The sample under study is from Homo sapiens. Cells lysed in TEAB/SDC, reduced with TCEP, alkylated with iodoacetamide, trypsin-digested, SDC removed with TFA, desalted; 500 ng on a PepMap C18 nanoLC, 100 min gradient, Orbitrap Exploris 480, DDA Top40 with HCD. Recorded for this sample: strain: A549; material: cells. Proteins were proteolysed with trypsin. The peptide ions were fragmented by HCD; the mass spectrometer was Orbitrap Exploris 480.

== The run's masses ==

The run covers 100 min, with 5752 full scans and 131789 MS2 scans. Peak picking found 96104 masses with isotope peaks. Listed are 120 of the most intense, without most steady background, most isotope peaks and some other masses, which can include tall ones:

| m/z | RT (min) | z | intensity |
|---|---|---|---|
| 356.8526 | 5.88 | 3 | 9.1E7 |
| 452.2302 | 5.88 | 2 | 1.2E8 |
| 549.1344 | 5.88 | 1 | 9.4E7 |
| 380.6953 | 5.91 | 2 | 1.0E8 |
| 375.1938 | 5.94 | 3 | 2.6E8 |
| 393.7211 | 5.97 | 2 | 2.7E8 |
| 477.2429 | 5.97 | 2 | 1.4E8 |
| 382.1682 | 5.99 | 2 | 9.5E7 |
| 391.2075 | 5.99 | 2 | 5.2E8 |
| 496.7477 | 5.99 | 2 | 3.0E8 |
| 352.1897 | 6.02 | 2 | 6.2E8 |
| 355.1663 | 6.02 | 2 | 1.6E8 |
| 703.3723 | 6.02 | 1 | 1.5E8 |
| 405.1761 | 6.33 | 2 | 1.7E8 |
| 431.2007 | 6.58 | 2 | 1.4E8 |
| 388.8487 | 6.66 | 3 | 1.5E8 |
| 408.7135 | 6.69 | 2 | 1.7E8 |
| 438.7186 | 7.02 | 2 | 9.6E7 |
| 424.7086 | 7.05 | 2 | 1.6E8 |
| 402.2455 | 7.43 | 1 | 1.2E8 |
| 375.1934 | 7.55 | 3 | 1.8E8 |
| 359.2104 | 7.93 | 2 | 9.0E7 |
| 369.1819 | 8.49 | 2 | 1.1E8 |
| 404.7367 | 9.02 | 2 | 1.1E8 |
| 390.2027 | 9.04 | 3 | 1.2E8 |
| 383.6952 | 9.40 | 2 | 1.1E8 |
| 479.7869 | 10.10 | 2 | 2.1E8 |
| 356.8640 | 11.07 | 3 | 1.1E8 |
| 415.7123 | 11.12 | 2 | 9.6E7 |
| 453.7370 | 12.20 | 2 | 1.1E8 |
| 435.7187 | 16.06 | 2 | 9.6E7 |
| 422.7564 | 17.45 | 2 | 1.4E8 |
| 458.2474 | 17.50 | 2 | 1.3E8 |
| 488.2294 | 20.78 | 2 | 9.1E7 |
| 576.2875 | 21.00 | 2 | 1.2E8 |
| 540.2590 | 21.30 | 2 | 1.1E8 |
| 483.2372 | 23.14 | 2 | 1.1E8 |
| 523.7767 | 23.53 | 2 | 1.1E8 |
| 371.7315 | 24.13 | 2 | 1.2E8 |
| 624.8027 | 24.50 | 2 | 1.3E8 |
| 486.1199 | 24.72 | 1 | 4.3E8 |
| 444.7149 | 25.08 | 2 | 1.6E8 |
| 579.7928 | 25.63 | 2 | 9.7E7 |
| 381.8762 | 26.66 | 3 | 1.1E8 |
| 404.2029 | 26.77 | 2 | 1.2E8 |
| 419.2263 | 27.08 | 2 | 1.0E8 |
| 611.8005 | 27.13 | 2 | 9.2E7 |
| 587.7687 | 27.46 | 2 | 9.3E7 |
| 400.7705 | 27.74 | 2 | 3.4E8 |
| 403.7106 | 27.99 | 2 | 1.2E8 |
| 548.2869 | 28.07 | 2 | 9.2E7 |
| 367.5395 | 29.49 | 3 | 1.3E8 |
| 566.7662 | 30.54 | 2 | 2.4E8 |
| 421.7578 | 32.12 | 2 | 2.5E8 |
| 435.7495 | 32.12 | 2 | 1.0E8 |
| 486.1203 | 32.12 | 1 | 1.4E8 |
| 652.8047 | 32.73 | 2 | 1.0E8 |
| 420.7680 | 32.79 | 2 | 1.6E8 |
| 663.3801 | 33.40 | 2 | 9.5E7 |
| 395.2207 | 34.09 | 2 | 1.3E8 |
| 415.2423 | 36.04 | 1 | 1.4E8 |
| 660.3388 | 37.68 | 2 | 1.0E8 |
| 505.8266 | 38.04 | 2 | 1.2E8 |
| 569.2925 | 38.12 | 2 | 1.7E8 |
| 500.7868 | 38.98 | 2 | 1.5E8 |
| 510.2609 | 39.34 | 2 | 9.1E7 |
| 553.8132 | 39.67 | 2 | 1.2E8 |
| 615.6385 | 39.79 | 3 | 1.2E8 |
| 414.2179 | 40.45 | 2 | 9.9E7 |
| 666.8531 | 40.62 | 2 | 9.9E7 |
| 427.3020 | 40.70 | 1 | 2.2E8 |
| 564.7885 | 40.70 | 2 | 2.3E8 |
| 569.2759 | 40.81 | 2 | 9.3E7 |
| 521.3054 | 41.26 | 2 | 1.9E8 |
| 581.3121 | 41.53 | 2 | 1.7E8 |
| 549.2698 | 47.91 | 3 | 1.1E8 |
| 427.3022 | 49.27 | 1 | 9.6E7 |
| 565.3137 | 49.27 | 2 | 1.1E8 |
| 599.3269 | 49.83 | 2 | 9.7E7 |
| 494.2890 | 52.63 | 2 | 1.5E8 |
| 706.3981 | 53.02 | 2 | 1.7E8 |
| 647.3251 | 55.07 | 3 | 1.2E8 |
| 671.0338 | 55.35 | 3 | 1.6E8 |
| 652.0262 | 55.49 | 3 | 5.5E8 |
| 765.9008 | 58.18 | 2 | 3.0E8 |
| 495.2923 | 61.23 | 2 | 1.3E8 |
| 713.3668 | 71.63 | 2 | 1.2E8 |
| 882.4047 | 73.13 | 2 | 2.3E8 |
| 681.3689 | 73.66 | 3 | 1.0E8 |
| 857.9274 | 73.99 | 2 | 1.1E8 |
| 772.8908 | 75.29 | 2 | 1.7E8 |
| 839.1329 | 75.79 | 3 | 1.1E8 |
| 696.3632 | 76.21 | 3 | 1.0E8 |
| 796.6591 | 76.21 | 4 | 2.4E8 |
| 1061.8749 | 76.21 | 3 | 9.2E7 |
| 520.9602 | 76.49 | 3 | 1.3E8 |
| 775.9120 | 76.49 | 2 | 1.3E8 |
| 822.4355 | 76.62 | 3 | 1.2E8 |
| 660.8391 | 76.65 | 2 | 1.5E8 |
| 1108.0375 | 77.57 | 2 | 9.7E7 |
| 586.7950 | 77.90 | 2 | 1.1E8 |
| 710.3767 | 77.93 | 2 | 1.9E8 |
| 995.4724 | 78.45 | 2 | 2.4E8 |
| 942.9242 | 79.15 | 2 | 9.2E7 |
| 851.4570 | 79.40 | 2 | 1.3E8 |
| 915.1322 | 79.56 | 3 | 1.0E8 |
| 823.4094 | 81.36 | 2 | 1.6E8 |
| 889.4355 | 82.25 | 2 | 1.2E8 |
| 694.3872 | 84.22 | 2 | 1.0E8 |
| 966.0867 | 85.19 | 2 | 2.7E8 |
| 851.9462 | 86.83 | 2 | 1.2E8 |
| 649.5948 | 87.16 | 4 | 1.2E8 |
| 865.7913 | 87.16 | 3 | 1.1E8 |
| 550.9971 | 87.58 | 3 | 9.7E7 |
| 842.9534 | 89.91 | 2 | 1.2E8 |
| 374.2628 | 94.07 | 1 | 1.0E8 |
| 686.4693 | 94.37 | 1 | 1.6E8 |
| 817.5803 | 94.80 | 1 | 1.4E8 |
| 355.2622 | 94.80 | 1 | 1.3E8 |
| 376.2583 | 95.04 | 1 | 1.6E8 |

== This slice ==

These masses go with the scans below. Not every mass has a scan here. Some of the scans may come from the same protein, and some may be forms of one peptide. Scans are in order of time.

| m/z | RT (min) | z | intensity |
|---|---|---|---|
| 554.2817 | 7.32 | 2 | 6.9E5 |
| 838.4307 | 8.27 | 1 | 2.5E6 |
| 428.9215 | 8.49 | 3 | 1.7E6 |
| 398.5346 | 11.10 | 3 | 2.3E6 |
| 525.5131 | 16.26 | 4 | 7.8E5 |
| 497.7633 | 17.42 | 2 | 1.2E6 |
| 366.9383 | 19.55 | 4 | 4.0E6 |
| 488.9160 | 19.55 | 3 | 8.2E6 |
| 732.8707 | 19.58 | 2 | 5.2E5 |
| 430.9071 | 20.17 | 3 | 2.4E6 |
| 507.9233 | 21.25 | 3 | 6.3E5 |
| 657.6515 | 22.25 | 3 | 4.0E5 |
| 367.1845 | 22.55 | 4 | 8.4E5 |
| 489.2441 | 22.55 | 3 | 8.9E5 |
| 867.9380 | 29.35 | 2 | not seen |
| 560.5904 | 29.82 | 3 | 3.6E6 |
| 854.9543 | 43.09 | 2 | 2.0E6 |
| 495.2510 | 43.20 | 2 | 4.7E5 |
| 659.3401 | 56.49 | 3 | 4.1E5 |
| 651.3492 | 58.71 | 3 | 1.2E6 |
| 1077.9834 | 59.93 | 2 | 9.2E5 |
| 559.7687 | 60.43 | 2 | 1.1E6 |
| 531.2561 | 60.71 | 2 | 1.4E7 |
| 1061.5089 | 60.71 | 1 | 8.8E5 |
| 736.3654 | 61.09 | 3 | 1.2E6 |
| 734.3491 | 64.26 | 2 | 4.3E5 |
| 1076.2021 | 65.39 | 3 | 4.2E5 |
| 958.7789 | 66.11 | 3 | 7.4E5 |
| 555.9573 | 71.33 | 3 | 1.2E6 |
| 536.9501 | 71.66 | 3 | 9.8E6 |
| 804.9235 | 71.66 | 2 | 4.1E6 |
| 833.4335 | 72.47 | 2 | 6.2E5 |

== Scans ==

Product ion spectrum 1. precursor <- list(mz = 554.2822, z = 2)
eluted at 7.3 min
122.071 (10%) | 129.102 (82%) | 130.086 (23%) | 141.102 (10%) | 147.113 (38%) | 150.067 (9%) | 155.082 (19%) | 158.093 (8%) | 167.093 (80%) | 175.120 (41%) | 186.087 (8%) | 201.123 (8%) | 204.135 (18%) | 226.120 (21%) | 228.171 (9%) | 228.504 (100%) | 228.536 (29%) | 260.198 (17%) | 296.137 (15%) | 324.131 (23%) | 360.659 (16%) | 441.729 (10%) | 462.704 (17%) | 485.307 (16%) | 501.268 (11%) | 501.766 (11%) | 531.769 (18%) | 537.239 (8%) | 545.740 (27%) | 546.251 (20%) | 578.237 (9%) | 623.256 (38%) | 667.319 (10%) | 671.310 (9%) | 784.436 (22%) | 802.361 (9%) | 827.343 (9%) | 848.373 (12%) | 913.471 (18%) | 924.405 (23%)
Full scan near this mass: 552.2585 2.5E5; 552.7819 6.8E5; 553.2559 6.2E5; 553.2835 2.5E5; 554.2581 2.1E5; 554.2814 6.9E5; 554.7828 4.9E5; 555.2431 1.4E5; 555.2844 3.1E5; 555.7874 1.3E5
Likeliest peptide: H(+57.02)EANNPQLK [0.45]; alternatively (+57.02)-HEANNPQLK [0.40]
Positional isomers that this scan does not fully resolve.
From: Stress-induced-phosphoprotein 1 (STIP1, P31948)
Peak identities (first sequence): y1-H2O at 129.102, a1 at 167.093, b5 at 623.256, y1 at 147.113, y1-NH3 at 130.086, b2 at 324.131, y7 at 784.436, y8 at 913.471, y2 at 260.198, b6^2 at 360.659, y4 at 485.307, a2 at 296.137, b7 at 848.373

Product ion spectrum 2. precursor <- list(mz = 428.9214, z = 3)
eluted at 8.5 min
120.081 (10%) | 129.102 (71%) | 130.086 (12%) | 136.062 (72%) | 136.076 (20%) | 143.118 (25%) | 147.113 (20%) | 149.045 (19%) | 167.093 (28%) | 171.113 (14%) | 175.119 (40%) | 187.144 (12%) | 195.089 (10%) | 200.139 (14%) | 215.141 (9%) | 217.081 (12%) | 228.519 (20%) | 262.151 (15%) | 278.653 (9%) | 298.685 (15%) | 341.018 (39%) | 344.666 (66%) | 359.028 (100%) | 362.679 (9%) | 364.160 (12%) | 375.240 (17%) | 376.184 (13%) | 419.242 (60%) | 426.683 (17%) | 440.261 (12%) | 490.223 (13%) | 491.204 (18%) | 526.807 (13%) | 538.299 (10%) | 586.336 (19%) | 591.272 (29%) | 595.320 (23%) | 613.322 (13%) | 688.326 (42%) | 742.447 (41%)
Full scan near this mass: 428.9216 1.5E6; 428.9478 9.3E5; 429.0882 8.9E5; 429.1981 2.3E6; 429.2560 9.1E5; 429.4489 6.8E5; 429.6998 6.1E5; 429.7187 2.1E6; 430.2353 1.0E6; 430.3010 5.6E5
Likeliest peptide: LTEAKPVDK(+57.02)VK [0.25]; alternatively LTEAKPVD(+57.02)KVK [0.10]
Positional isomers that this scan does not fully resolve.
From: Large ribosomal subunit protein bL12m (MRPL12, P52815), if the peptide is right
Peak identities (first sequence): y1-H2O at 129.102, y6 at 742.447, y1 at 147.113, y10^2 at 586.336, y9-H2O^2 at 526.807, y1-NH3 at 130.086, a2 at 187.144, b2 at 215.141

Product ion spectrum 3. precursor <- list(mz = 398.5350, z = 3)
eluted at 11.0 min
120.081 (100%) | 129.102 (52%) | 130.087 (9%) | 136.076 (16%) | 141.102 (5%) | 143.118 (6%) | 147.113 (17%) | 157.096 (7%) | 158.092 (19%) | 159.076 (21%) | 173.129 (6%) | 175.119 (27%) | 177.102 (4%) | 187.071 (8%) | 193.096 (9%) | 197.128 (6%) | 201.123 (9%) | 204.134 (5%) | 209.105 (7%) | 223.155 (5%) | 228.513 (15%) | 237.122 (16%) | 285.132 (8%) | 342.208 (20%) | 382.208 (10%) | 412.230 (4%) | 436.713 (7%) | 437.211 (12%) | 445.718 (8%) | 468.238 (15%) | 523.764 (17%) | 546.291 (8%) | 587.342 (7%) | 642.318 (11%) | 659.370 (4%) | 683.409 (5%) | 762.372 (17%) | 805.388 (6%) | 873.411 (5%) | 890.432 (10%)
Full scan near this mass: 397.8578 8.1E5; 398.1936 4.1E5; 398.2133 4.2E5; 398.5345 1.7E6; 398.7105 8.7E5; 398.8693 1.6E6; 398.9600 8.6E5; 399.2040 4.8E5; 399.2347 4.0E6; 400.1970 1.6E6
Likeliest peptide: FGVQTDRQDK [0.99]
From: Src substrate cortactin (CTTN, Q14247)
Peak identities: immonium F at 120.081, y1-H2O at 129.102, y6 at 762.372, y1 at 147.113, y9^2 at 523.764, y7-NH3^2 at 437.211, y7 at 890.432, y1-NH3 at 130.087, y7^2 at 445.718, y7-H2O^2 at 436.713, y7-NH3 at 873.411, a2 at 177.102

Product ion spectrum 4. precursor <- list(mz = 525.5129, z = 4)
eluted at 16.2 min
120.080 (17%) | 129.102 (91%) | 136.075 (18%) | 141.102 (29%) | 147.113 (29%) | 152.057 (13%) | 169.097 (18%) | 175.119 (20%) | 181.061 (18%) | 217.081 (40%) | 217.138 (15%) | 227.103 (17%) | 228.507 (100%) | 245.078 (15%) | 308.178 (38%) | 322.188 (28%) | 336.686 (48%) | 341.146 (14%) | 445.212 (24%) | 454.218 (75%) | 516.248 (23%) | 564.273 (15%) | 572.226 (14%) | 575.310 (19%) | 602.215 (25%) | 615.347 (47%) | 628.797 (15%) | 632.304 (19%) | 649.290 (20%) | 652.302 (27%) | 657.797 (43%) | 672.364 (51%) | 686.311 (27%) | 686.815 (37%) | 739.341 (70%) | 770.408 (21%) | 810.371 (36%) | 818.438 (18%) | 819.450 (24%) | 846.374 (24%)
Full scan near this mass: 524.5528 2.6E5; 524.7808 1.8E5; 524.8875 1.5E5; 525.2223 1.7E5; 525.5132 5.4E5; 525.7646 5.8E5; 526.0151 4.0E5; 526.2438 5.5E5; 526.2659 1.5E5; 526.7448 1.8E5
Likeliest peptide: KETK(+57.02)PEPMEEDLPENKK [0.15]; alternatively K(+57.02)ETKPEPMEEDLPENKK [0.10]; alternatively KE(+57.02)TKPEPMEEDLPENKK [0.05]; alternatively KETKPE(+57.02)PMEEDLPENKK [0.05]
Positional isomers that this scan does not fully resolve.
From: Stress-induced-phosphoprotein 1 (STIP1, P31948), if the peptide is right
Peak identities (first sequence): y1-H2O at 129.102, y5 at 615.347, y5^2 at 308.178, b11^2 iso1 at 686.815, y1 at 147.113, b11^2 at 686.311, b6 at 770.408, b10^2 at 628.797, b9^2 at 564.273

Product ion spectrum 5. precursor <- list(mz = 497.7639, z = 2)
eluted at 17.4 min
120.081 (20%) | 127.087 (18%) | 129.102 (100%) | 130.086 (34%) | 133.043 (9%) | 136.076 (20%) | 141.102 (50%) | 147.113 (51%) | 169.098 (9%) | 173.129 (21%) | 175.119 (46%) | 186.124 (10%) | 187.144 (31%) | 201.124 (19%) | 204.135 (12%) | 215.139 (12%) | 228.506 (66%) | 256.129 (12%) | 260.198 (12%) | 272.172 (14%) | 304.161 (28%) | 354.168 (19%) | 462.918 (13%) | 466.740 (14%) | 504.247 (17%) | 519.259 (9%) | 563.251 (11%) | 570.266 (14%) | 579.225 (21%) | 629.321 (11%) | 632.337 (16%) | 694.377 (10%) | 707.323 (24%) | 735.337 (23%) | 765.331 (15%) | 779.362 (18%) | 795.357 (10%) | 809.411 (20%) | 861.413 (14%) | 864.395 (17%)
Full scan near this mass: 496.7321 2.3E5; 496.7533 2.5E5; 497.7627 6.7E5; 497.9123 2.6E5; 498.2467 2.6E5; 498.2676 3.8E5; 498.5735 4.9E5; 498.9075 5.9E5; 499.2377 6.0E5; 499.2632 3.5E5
Likeliest peptide: K(+57.02)DFDTALK [0.65]; alternatively (+57.02)-KDFDTALK [0.20]
Positional isomers that this scan does not fully resolve.
From: Stress-induced-phosphoprotein 1 (STIP1, P31948)
Peak identities (first sequence): y1-H2O at 129.102, y1 at 147.113, y1-NH3 at 130.086, b6 at 735.337, immonium F at 120.081, y7 at 809.411, y2 at 260.198, b4 at 563.251, y6 at 694.377

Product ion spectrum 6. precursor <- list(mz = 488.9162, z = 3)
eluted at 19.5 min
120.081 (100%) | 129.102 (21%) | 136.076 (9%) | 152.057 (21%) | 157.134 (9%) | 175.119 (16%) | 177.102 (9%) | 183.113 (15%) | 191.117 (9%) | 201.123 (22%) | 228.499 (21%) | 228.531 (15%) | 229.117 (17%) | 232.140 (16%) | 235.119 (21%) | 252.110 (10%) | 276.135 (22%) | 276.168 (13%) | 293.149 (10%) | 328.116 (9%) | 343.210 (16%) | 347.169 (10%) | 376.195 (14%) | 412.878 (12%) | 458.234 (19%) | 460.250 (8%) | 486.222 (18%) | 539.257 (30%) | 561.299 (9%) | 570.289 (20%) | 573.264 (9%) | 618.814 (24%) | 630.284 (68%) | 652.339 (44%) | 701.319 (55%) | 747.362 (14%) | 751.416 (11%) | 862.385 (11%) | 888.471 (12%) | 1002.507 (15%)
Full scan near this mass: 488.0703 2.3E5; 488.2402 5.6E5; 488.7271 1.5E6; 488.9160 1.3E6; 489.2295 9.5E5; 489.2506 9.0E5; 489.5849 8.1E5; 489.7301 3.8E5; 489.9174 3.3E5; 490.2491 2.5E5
Likeliest peptide: LDPHNHVLYSNR [0.99]
From: Stress-induced-phosphoprotein 1 (STIP1, P31948)
Peak identities: y5 at 652.339, y4 at 539.257, y10^2 at 618.814, a2 at 201.123, y9^2 at 570.289, int(PHNH) at 486.222, b2 at 229.117, y1 at 175.119, y8 at 1002.507, y3 at 376.195, y10^3 at 412.878, y7 at 888.471, y6 at 751.416, immonium Y at 136.076

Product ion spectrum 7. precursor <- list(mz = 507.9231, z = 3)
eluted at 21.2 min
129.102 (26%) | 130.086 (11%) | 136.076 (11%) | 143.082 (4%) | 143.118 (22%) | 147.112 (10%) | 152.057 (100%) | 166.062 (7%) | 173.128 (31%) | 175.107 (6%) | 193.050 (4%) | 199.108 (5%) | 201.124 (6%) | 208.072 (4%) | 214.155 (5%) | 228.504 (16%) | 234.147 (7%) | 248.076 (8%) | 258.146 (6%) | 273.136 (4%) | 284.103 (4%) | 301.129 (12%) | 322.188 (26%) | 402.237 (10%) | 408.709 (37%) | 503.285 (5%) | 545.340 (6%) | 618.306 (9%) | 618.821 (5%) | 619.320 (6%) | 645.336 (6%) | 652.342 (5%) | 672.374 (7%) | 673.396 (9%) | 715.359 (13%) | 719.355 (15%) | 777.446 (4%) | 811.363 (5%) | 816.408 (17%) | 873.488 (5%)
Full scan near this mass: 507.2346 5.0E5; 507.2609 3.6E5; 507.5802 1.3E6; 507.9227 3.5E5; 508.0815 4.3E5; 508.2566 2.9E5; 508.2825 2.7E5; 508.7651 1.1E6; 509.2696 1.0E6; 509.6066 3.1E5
Likeliest peptide: LD(+57.02)PHNHVLYSNR [0.15]; alternatively (+57.02)-LDPHNHVLYSNR [0.10]; alternatively LDPHNH(+57.02)VLYSNR [0.05]
Positional isomers that this scan does not fully resolve.
From: Stress-induced-phosphoprotein 1 (STIP1, P31948), if the peptide is right
Peak identities (first sequence): immonium Y at 136.076, y10^2 iso1 at 619.320, a2 at 258.146, y10^2 at 618.821, y5 at 652.342

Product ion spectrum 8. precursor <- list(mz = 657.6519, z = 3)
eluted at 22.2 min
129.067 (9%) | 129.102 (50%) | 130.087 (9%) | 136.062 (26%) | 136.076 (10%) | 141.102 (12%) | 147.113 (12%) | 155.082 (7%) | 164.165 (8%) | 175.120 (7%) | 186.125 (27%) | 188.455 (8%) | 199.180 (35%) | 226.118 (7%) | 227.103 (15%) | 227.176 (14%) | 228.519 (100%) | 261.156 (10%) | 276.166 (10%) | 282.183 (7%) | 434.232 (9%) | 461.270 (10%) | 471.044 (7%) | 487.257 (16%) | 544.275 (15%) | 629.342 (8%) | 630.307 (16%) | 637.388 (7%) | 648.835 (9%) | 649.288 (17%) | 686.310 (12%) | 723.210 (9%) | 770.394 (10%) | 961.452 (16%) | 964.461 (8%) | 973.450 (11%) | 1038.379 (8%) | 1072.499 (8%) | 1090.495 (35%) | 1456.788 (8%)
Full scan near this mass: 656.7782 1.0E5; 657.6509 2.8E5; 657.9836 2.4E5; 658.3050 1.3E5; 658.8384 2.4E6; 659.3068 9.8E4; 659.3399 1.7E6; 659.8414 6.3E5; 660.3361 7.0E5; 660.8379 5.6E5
Likeliest peptide: K(+57.02)ETKPEPMEEDLPENK [0.20]; alternatively KETK(+57.02)PEPMEEDLPENK [0.10]
Positional isomers that this scan does not fully resolve.
From: Stress-induced-phosphoprotein 1 (STIP1, P31948), if the peptide is right
Peak identities (first sequence): y1-H2O at 129.102, y4 at 487.257, b11^2 at 686.310, y1 at 147.113, y8 at 973.450, y2 at 261.156, b7^2 at 434.232, y1-NH3 at 130.087

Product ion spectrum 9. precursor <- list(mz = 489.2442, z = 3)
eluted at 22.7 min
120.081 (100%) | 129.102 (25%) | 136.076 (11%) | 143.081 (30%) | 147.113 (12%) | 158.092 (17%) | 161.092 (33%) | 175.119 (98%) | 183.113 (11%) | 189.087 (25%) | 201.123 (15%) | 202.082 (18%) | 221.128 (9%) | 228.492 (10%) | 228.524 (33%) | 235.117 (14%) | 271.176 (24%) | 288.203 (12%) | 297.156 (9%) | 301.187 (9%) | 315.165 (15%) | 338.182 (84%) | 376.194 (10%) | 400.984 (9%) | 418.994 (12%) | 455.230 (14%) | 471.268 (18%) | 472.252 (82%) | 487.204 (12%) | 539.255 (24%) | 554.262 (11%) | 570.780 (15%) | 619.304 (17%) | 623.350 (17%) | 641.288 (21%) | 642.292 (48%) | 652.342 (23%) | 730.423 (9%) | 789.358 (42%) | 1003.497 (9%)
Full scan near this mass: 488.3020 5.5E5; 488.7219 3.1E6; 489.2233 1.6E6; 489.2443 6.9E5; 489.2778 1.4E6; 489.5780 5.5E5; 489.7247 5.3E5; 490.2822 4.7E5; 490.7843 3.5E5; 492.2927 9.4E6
Against scan 6, the neutral mass is about 0.98 Da heavier. Shared peaks include scan 6's y1, y3, y4 and y5. Moved by the same mass, divided by the ion's charge: that scan's y8 to 1003.497, y9^2 to 570.780, y10^2 to 619.304.
Likeliest peptide: LDPHN(+0.98)HVLYSNR [0.95]
From: Stress-induced-phosphoprotein 1 (STIP1, P31948)
Peak identities: y1 at 175.119, y4 at 539.255, y5 at 652.342, y10^2 at 619.304, y1-NH3 at 158.092, y9^2 at 570.780, a2 at 201.123, b8-H2O^2 at 455.230, int(PHN(+0.98)H) at 487.204, immonium Y at 136.076, y3 at 376.194, y8 at 1003.497

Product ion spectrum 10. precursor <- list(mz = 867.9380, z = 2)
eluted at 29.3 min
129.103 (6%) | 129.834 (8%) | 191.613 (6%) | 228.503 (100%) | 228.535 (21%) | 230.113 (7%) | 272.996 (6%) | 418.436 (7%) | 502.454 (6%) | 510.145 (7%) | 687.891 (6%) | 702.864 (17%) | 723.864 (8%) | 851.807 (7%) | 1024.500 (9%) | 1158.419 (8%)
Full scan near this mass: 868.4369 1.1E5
Likeliest peptide: TQTPPVSPAPQPTEER [0.60]
From: Src substrate cortactin (CTTN, Q14247), if the peptide is right
Peak identities: y13^2 at 702.864, y9 at 1024.500, b2 at 230.113

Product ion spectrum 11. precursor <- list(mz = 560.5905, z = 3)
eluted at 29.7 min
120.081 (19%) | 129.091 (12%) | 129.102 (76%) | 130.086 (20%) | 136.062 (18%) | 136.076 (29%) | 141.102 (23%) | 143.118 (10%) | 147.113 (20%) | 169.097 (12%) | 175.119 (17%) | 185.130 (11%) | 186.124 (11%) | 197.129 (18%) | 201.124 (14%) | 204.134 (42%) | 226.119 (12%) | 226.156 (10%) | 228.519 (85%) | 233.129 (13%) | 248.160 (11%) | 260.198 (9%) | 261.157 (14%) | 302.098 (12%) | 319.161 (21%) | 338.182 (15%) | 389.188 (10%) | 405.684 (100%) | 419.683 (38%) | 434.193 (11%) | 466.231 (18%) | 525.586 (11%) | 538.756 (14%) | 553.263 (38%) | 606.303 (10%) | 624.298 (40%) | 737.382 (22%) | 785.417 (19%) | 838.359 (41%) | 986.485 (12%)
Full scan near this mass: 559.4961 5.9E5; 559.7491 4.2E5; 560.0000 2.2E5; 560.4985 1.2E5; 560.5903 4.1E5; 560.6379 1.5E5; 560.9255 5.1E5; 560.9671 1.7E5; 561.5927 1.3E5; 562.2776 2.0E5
Likeliest peptide: none found

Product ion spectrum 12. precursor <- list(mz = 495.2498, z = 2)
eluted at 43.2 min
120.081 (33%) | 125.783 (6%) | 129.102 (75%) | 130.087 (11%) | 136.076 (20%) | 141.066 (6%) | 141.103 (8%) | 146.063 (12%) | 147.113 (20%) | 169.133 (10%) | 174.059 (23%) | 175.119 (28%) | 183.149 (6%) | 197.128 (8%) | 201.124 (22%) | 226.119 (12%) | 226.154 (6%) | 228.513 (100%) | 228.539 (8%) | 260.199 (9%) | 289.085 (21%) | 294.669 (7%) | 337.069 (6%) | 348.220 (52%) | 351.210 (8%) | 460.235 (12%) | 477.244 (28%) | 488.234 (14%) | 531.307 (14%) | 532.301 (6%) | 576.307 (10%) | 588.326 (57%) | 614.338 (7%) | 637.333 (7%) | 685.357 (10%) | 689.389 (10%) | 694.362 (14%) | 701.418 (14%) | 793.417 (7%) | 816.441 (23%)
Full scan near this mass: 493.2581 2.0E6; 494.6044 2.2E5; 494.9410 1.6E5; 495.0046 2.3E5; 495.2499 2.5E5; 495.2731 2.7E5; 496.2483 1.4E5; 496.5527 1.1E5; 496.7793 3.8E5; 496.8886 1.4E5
Likeliest peptide: none found

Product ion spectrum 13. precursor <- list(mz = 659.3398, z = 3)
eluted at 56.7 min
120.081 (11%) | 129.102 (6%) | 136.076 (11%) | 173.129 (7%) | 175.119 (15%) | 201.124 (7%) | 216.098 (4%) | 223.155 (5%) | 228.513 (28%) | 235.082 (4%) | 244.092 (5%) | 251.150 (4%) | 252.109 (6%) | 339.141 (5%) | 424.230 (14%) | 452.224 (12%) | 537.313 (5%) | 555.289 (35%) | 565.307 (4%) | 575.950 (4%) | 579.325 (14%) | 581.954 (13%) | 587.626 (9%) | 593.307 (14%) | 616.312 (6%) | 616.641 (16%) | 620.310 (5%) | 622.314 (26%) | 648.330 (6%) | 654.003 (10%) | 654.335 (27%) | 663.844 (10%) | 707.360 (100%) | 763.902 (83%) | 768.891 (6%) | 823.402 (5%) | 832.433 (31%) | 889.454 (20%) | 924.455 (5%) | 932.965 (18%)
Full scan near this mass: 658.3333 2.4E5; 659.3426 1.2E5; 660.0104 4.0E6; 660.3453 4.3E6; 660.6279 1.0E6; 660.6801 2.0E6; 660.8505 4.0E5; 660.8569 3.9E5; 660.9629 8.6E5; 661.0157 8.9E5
Likeliest peptide: no confident match

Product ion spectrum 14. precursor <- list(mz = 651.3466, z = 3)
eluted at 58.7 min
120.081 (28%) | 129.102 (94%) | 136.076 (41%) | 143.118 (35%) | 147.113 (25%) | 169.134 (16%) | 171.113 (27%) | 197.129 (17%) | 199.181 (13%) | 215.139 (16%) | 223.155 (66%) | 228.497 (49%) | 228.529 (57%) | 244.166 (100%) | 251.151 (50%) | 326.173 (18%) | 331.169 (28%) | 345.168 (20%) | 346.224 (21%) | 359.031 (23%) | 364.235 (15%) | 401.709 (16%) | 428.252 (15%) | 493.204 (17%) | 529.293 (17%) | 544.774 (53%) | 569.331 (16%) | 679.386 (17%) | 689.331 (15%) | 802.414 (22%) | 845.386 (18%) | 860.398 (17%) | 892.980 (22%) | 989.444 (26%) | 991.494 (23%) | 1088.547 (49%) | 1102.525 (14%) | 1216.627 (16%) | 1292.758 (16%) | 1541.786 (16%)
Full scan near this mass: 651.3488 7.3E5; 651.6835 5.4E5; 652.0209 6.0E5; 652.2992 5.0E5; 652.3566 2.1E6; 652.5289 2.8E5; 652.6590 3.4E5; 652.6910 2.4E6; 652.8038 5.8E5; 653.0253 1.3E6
Likeliest peptide: HIITVDGKPPTWSEFPK [0.99]
From: Fatty acid CoA ligase Acsl3 (ACSL3, O95573)
Peak identities: y2 at 244.166, y1-H2O at 129.102, a2 at 223.155, y9^2 at 544.774, b2 at 251.151, y9 at 1088.547, immonium F at 120.081, y1 at 147.113, y8 at 991.494, b3-H2O at 346.224, b6 at 679.386, y10 at 1216.627, b3 at 364.235

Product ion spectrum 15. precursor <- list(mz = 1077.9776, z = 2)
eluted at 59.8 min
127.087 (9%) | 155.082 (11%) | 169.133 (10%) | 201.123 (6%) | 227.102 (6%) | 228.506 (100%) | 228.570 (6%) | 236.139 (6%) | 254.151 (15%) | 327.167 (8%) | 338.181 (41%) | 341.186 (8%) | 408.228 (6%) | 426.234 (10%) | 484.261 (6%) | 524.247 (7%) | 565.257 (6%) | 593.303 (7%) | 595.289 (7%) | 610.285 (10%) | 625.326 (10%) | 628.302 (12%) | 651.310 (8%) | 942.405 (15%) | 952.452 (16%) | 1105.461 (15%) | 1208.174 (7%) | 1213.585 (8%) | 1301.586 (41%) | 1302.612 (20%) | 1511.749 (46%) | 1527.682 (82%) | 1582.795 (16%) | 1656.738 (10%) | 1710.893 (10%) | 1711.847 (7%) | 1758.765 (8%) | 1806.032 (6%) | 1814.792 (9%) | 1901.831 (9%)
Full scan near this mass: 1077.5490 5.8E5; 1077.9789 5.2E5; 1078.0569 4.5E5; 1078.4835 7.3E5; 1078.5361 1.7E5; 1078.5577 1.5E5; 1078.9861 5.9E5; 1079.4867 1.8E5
Likeliest peptide: GPVSGTEPEPVYSMEAADYR [0.90]
From: Src substrate cortactin (CTTN, Q14247)
Peak identities: y13 at 1527.682, y2 at 338.181, y11 at 1301.586, y8 at 942.405, y9 at 1105.461, b3 at 254.151, b7 at 628.302, b2 at 155.082, b7-H2O at 610.285, y14 at 1656.738, a2 at 127.087, y17 at 1901.831, y16 at 1814.792, b4 at 341.186, b12 at 1213.585, y5 at 595.289, y4 at 524.247, b3-H2O at 236.139, int(EP) at 227.102

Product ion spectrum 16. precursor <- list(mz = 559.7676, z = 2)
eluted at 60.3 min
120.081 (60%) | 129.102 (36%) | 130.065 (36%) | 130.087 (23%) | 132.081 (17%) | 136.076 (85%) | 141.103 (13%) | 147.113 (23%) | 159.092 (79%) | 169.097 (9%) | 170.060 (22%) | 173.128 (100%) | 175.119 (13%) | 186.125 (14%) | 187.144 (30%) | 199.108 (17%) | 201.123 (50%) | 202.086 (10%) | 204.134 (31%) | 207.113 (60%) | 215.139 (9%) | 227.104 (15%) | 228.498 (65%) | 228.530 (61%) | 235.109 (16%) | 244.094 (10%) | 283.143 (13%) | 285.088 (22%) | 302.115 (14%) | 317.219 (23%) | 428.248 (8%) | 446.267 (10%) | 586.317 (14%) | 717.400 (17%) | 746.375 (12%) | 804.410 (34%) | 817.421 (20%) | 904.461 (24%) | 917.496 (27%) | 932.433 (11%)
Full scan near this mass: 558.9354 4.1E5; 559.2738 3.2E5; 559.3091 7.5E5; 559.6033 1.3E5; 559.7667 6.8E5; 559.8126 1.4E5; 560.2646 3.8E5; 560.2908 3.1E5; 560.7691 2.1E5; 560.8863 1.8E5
Likeliest peptide: WDAWNE(+57.02)LK [0.35]; alternatively WDAWNELK(+57.02) [0.05]
Positional isomers that this scan does not fully resolve.
From: Acyl-CoA-binding protein (DBI, P07108), if the peptide is right
Peak identities (first sequence): immonium W at 159.092, y1-H2O at 129.102, y1 at 147.113, y1-NH3 at 130.087, y6 at 817.421, b2 at 302.115, y5 at 746.375, y7 at 932.433, y3 at 446.267, y3-H2O at 428.248

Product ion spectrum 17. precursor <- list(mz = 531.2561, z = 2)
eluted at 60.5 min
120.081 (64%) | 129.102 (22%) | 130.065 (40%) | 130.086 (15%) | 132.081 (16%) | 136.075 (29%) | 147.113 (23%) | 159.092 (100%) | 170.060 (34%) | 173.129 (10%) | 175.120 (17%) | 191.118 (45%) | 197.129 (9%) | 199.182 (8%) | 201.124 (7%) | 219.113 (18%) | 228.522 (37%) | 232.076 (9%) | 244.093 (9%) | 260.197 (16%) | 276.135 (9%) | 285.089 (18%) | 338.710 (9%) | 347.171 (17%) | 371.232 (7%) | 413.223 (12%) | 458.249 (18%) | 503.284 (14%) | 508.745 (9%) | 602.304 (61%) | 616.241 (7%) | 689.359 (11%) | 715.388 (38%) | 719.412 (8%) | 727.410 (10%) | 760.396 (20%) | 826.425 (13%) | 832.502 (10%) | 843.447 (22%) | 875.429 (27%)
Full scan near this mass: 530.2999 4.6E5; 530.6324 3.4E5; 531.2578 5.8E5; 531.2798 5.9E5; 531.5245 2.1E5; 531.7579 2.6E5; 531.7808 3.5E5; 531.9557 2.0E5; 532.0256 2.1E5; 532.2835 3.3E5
Likeliest peptide: WDAWNELK [0.99]
From: Acyl-CoA-binding protein (DBI, P07108)
Peak identities: immonium W at 159.092, y7 at 875.429, y1 at 147.113, y1-H2O at 129.102, y6 at 760.396, y2 at 260.197, y1-NH3 at 130.086, y4 at 503.284, y5 at 689.359, y3-H2O at 371.232

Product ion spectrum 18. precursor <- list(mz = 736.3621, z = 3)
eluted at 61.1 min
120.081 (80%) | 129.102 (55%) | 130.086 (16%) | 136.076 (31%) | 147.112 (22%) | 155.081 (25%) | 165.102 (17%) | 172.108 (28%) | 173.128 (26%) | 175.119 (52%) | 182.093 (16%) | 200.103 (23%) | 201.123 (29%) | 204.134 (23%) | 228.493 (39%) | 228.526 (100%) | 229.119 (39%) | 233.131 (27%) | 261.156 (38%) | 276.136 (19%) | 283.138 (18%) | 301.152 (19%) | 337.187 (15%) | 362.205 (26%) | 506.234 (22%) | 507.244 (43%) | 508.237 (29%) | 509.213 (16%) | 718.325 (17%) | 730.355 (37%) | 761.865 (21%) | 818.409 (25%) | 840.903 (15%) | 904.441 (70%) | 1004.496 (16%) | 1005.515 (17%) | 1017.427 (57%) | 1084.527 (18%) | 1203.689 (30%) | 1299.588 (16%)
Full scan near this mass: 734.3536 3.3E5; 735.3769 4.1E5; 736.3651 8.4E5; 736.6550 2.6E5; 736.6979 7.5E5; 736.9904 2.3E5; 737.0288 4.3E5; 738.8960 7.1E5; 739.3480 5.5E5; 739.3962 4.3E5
Likeliest peptide: QATVGDINTERPGM(+57.02)LDFTGK [0.15]; alternatively QATVGDINTERPGMLD(+57.02)FTGK [0.05]; alternatively QATVGDINTE(+57.02)RPGMLDFTGK [0.05]
Positional isomers that this scan does not fully resolve.
From: Acyl-CoA-binding protein (DBI, P07108), if the peptide is right
Peak identities (first sequence): immonium F at 120.081, y16^2 at 904.441, y1-H2O at 129.102, p-H2O^3 at 730.355, a2 at 172.108, y14^2 at 818.409, y2 at 204.134, b2 at 200.103, y1 at 147.112, y13^2 at 761.865, b3 at 301.152, b3-H2O at 283.138, int(PGM(+57.02)LDF) at 718.325, y1-NH3 at 130.086, y18^2 at 1004.496, b2-H2O at 182.093

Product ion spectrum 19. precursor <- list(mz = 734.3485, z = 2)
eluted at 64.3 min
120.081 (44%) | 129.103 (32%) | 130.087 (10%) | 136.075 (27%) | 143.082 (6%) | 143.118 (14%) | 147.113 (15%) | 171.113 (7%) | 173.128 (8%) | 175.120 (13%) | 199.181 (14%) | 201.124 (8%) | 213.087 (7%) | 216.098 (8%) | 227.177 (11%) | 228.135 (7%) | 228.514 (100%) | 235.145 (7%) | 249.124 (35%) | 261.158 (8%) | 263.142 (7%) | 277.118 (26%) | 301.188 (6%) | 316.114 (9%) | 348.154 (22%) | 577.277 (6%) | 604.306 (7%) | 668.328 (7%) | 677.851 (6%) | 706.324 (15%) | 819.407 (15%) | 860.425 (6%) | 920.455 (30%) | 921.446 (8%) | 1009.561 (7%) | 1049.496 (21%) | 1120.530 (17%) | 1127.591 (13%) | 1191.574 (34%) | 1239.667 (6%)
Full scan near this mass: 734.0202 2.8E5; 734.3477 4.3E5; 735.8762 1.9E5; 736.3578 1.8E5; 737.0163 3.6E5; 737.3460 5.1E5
Likeliest peptide: FEAAETLEEAAMR [0.90]
From: Kinesin light chain 1 (KLC1, Q07866)
Peak identities: immonium F at 120.081, a2 at 249.124, y11 at 1191.574, y8 at 920.455, b2 at 277.118, b3 at 348.154, y9 at 1049.496, y10 at 1120.530, y6 at 706.324, y7 at 819.407, y1 at 175.120, y5 at 577.277, int(AA) at 143.082

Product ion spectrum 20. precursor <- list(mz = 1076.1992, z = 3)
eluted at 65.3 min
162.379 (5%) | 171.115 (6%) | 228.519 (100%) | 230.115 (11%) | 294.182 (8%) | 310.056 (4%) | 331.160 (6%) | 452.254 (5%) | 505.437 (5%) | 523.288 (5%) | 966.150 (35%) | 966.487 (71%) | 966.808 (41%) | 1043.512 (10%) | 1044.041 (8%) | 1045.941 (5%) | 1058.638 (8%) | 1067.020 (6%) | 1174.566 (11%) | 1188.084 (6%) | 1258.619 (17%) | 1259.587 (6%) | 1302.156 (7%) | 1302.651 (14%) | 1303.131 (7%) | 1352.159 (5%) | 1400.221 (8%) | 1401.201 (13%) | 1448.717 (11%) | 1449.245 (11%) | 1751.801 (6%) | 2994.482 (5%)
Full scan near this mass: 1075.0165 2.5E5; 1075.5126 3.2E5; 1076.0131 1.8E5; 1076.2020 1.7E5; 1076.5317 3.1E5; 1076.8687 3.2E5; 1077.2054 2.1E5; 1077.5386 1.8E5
Likeliest peptide: TQTPPVSPAPQPTEERLPSSPVYEDAASFK [0.90]
From: Src substrate cortactin (CTTN, Q14247)
Peak identities: y27^3 iso1 at 966.487, y27^3 at 966.150, y23^2 at 1258.619, b13 at 1302.651, y27^2 at 1448.717, y21^2 at 1174.566, b2 at 230.115, y2 at 294.182, y26^2 at 1400.221, y24^2 at 1302.156, b3 at 331.160, y4 at 452.254, y5 at 523.288

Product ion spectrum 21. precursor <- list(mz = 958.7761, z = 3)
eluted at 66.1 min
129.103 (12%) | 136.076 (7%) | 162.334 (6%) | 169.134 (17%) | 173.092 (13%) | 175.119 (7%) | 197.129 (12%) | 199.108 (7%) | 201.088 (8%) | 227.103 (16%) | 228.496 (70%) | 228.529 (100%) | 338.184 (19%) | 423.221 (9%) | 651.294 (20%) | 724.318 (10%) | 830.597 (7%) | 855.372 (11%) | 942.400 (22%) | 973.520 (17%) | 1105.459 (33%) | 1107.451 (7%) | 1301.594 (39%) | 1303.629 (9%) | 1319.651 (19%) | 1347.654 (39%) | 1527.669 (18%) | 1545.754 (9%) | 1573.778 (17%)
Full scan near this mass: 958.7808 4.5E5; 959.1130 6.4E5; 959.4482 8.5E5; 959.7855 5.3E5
Compared with scan 15, the neutral mass is about 719.37 Da heavier. Shared peaks include that scan's y2, y8, y9, y11 and y13. Moved by the same mass: that scan's b3 to 973.520 (b9 here), b7 to 1347.654 (b13 here).
Likeliest peptide: AELSYRGPVSGTEPEPVYSMEAADYR [0.90]
From: Src substrate cortactin (CTTN, Q14247)
Peak identities: y11 at 1301.594, b13 at 1347.654, y9 at 1105.459, y8 at 942.400, y11^2 at 651.294, y2 at 338.184, y13 at 1527.669, b15 at 1573.778, int(PV-CO) at 169.134, b9 at 973.520, int(EP) at 227.103, a2 at 173.092, int(PV) at 197.129, y7 at 855.372, y6 at 724.318, a15 at 1545.754, int(PEPV) at 423.221, b2 at 201.088, immonium Y at 136.076, int(EP-CO) at 199.108, y1 at 175.119

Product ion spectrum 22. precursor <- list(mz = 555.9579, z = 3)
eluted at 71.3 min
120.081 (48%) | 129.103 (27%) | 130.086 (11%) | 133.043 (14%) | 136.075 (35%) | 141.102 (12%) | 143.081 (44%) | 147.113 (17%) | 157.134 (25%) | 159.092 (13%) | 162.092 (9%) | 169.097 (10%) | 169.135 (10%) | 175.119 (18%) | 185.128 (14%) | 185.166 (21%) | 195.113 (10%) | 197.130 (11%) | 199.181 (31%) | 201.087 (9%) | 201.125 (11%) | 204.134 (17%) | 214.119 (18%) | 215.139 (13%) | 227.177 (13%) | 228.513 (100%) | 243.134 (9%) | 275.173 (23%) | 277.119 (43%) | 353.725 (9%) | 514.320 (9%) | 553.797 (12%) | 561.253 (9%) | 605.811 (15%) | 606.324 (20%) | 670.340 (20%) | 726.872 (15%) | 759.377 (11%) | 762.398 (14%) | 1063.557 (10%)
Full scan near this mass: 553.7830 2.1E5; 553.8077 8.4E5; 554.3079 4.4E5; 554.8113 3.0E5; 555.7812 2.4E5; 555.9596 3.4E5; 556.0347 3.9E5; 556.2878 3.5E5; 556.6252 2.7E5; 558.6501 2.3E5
Likeliest peptide: AAALEFLNRFE(+57.02)EAK [0.15]; alternatively AAALEFLNRFEE(+57.02)AK [0.15]
Positional isomers that this scan does not fully resolve.
From: Stress-induced-phosphoprotein 1 (STIP1, P31948), if the peptide is right
Peak identities (first sequence): immonium F at 120.081, b2 at 143.081, y1-H2O at 129.103, y10^2 at 670.340, b3 at 214.119, y1 at 147.113, y9^2 at 605.811, y11^2 at 726.872, y12^2 at 762.398, y2-NH3 at 201.125, y1-NH3 at 130.086, y8 at 1063.557

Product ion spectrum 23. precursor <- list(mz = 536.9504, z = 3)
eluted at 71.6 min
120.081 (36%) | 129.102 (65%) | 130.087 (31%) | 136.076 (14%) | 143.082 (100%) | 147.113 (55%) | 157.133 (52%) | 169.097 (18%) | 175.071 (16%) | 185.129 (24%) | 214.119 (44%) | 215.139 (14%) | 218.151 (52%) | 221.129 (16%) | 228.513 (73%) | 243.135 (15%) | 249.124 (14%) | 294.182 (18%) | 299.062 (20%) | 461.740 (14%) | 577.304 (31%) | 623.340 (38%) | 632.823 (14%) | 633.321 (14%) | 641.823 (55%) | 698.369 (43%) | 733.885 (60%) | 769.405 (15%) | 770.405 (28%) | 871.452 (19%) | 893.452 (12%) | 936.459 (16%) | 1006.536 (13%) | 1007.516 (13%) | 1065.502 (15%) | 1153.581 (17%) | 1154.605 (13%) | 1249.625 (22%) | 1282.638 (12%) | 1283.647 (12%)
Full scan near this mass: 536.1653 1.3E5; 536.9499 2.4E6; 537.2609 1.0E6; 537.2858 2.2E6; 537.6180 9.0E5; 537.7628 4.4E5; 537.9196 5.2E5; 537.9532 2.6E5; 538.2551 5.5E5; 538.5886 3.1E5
Likeliest peptide: AAALEFLNRFEEAK [0.99]
From: Stress-induced-phosphoprotein 1 (STIP1, P31948)
Peak identities: b2 at 143.082, y1-H2O at 129.102, y12^2 at 733.885, y1 at 147.113, y10^2 at 641.823, int(AL-CO) at 157.133, y2 at 218.151, b3 at 214.119, y11^2 at 698.369, immonium F at 120.081, y1-NH3 at 130.087, y9^2 at 577.304, int(AL) at 185.129, y13^2 at 769.405, int(LE) at 243.135, int(LE-CO) at 215.139, y10-NH3^2 at 633.321, y10-H2O^2 at 632.823, y8 at 1006.536, y7 at 893.452, y10 iso1 at 1283.647, y10 at 1282.638

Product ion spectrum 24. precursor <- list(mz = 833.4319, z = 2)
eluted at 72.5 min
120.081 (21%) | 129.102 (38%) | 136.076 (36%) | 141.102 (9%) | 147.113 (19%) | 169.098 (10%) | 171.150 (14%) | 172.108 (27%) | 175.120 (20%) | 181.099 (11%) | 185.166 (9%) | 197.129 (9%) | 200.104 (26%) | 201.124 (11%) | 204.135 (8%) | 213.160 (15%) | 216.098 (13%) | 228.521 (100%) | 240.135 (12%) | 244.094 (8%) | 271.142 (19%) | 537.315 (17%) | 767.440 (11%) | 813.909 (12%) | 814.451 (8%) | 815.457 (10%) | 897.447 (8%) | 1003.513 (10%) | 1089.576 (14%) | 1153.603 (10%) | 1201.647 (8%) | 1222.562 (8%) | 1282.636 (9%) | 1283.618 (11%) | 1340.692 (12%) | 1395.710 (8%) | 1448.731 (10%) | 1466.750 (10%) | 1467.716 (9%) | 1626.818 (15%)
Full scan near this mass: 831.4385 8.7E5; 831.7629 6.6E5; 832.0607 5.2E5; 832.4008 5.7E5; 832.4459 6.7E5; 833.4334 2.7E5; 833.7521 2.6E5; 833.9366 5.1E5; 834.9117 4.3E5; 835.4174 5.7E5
Likeliest peptide: (+57.02)-AAALEFLNRFEEAK [0.35]
From: Stress-induced-phosphoprotein 1 (STIP1, P31948), if the peptide is right
Peak identities: y1-H2O at 129.102, a2 at 172.108, b2 at 200.104, immonium F at 120.081, b3 at 271.142, y1 at 147.113, y2-NH3 at 201.124, y9 at 1153.603, b12 at 1448.731, y12 at 1466.750, y10 at 1282.636, y11 at 1395.710

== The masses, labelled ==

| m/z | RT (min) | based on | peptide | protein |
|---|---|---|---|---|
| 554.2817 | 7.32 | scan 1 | H(+57.02)EANNPQLK (site uncertain) | STIP1 |
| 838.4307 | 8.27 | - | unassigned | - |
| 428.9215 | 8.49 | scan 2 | LTEAKPVDK(+57.02)VK (only a guess) | MRPL12, if the peptide is right |
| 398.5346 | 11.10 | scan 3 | FGVQTDRQDK | CTTN |
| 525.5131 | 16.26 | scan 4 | KETK(+57.02)PEPMEEDLPENKK (only a guess) | STIP1, if the peptide is right |
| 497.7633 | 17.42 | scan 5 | K(+57.02)DFDTALK (site uncertain) | STIP1 |
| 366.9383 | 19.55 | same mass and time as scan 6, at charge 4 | LDPHNHVLYSNR | STIP1 |
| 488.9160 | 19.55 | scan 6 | LDPHNHVLYSNR | STIP1 |
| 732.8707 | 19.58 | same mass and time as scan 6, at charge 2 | LDPHNHVLYSNR | STIP1 |
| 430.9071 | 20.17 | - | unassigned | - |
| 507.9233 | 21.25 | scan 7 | LD(+57.02)PHNHVLYSNR (only a guess) | STIP1, if the peptide is right |
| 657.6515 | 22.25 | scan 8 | K(+57.02)ETKPEPMEEDLPENK (only a guess) | STIP1, if the peptide is right |
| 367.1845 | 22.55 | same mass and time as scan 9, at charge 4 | LDPHN(+0.98)HVLYSNR | STIP1 |
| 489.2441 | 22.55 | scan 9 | LDPHN(+0.98)HVLYSNR | STIP1 |
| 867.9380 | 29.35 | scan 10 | TQTPPVSPAPQPTEER (uncertain) | CTTN, if the peptide is right |
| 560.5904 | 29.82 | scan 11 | unassigned | - |
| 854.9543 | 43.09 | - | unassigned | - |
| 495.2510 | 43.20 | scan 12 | unassigned | - |
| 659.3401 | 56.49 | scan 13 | unassigned | - |
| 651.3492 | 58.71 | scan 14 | HIITVDGKPPTWSEFPK | ACSL3 |
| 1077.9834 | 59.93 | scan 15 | GPVSGTEPEPVYSMEAADYR | CTTN |
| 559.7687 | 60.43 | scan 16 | WDAWNE(+57.02)LK (only a guess) | DBI, if the peptide is right |
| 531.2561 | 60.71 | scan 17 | WDAWNELK | DBI |
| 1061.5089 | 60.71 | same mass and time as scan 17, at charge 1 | WDAWNELK | DBI |
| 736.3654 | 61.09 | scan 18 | QATVGDINTERPGM(+57.02)LDFTGK (only a guess) | DBI, if the peptide is right |
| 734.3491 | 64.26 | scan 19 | FEAAETLEEAAMR | KLC1 |
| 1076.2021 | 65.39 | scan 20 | TQTPPVSPAPQPTEERLPSSPVYEDAASFK | CTTN |
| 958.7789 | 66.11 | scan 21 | AELSYRGPVSGTEPEPVYSMEAADYR | CTTN |
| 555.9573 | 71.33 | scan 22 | AAALEFLNRFE(+57.02)EAK (only a guess) | STIP1, if the peptide is right |
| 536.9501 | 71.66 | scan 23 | AAALEFLNRFEEAK | STIP1 |
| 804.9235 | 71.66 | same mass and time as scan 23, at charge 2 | AAALEFLNRFEEAK | STIP1 |
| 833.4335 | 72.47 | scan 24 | (+57.02)-AAALEFLNRFEEAK (only a guess) | STIP1, if the peptide is right |

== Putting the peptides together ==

- Scans 1, 5, 6, 9 and 23: 4 peptides of Stress-induced-phosphoprotein 1 (STIP1, P31948). These scans cover residues 33-44, 79-92, 101-109 and 239-246 of its 543 residues. Scans 4, 7, 8, 22 and 24 may belong here too.
- Scans 3, 15, 20 and 21: 4 peptides of Src substrate cortactin (CTTN, Q14247). These scans cover residues 236-245 and 399-454 of its 550 residues. Scan 10 may belong here too.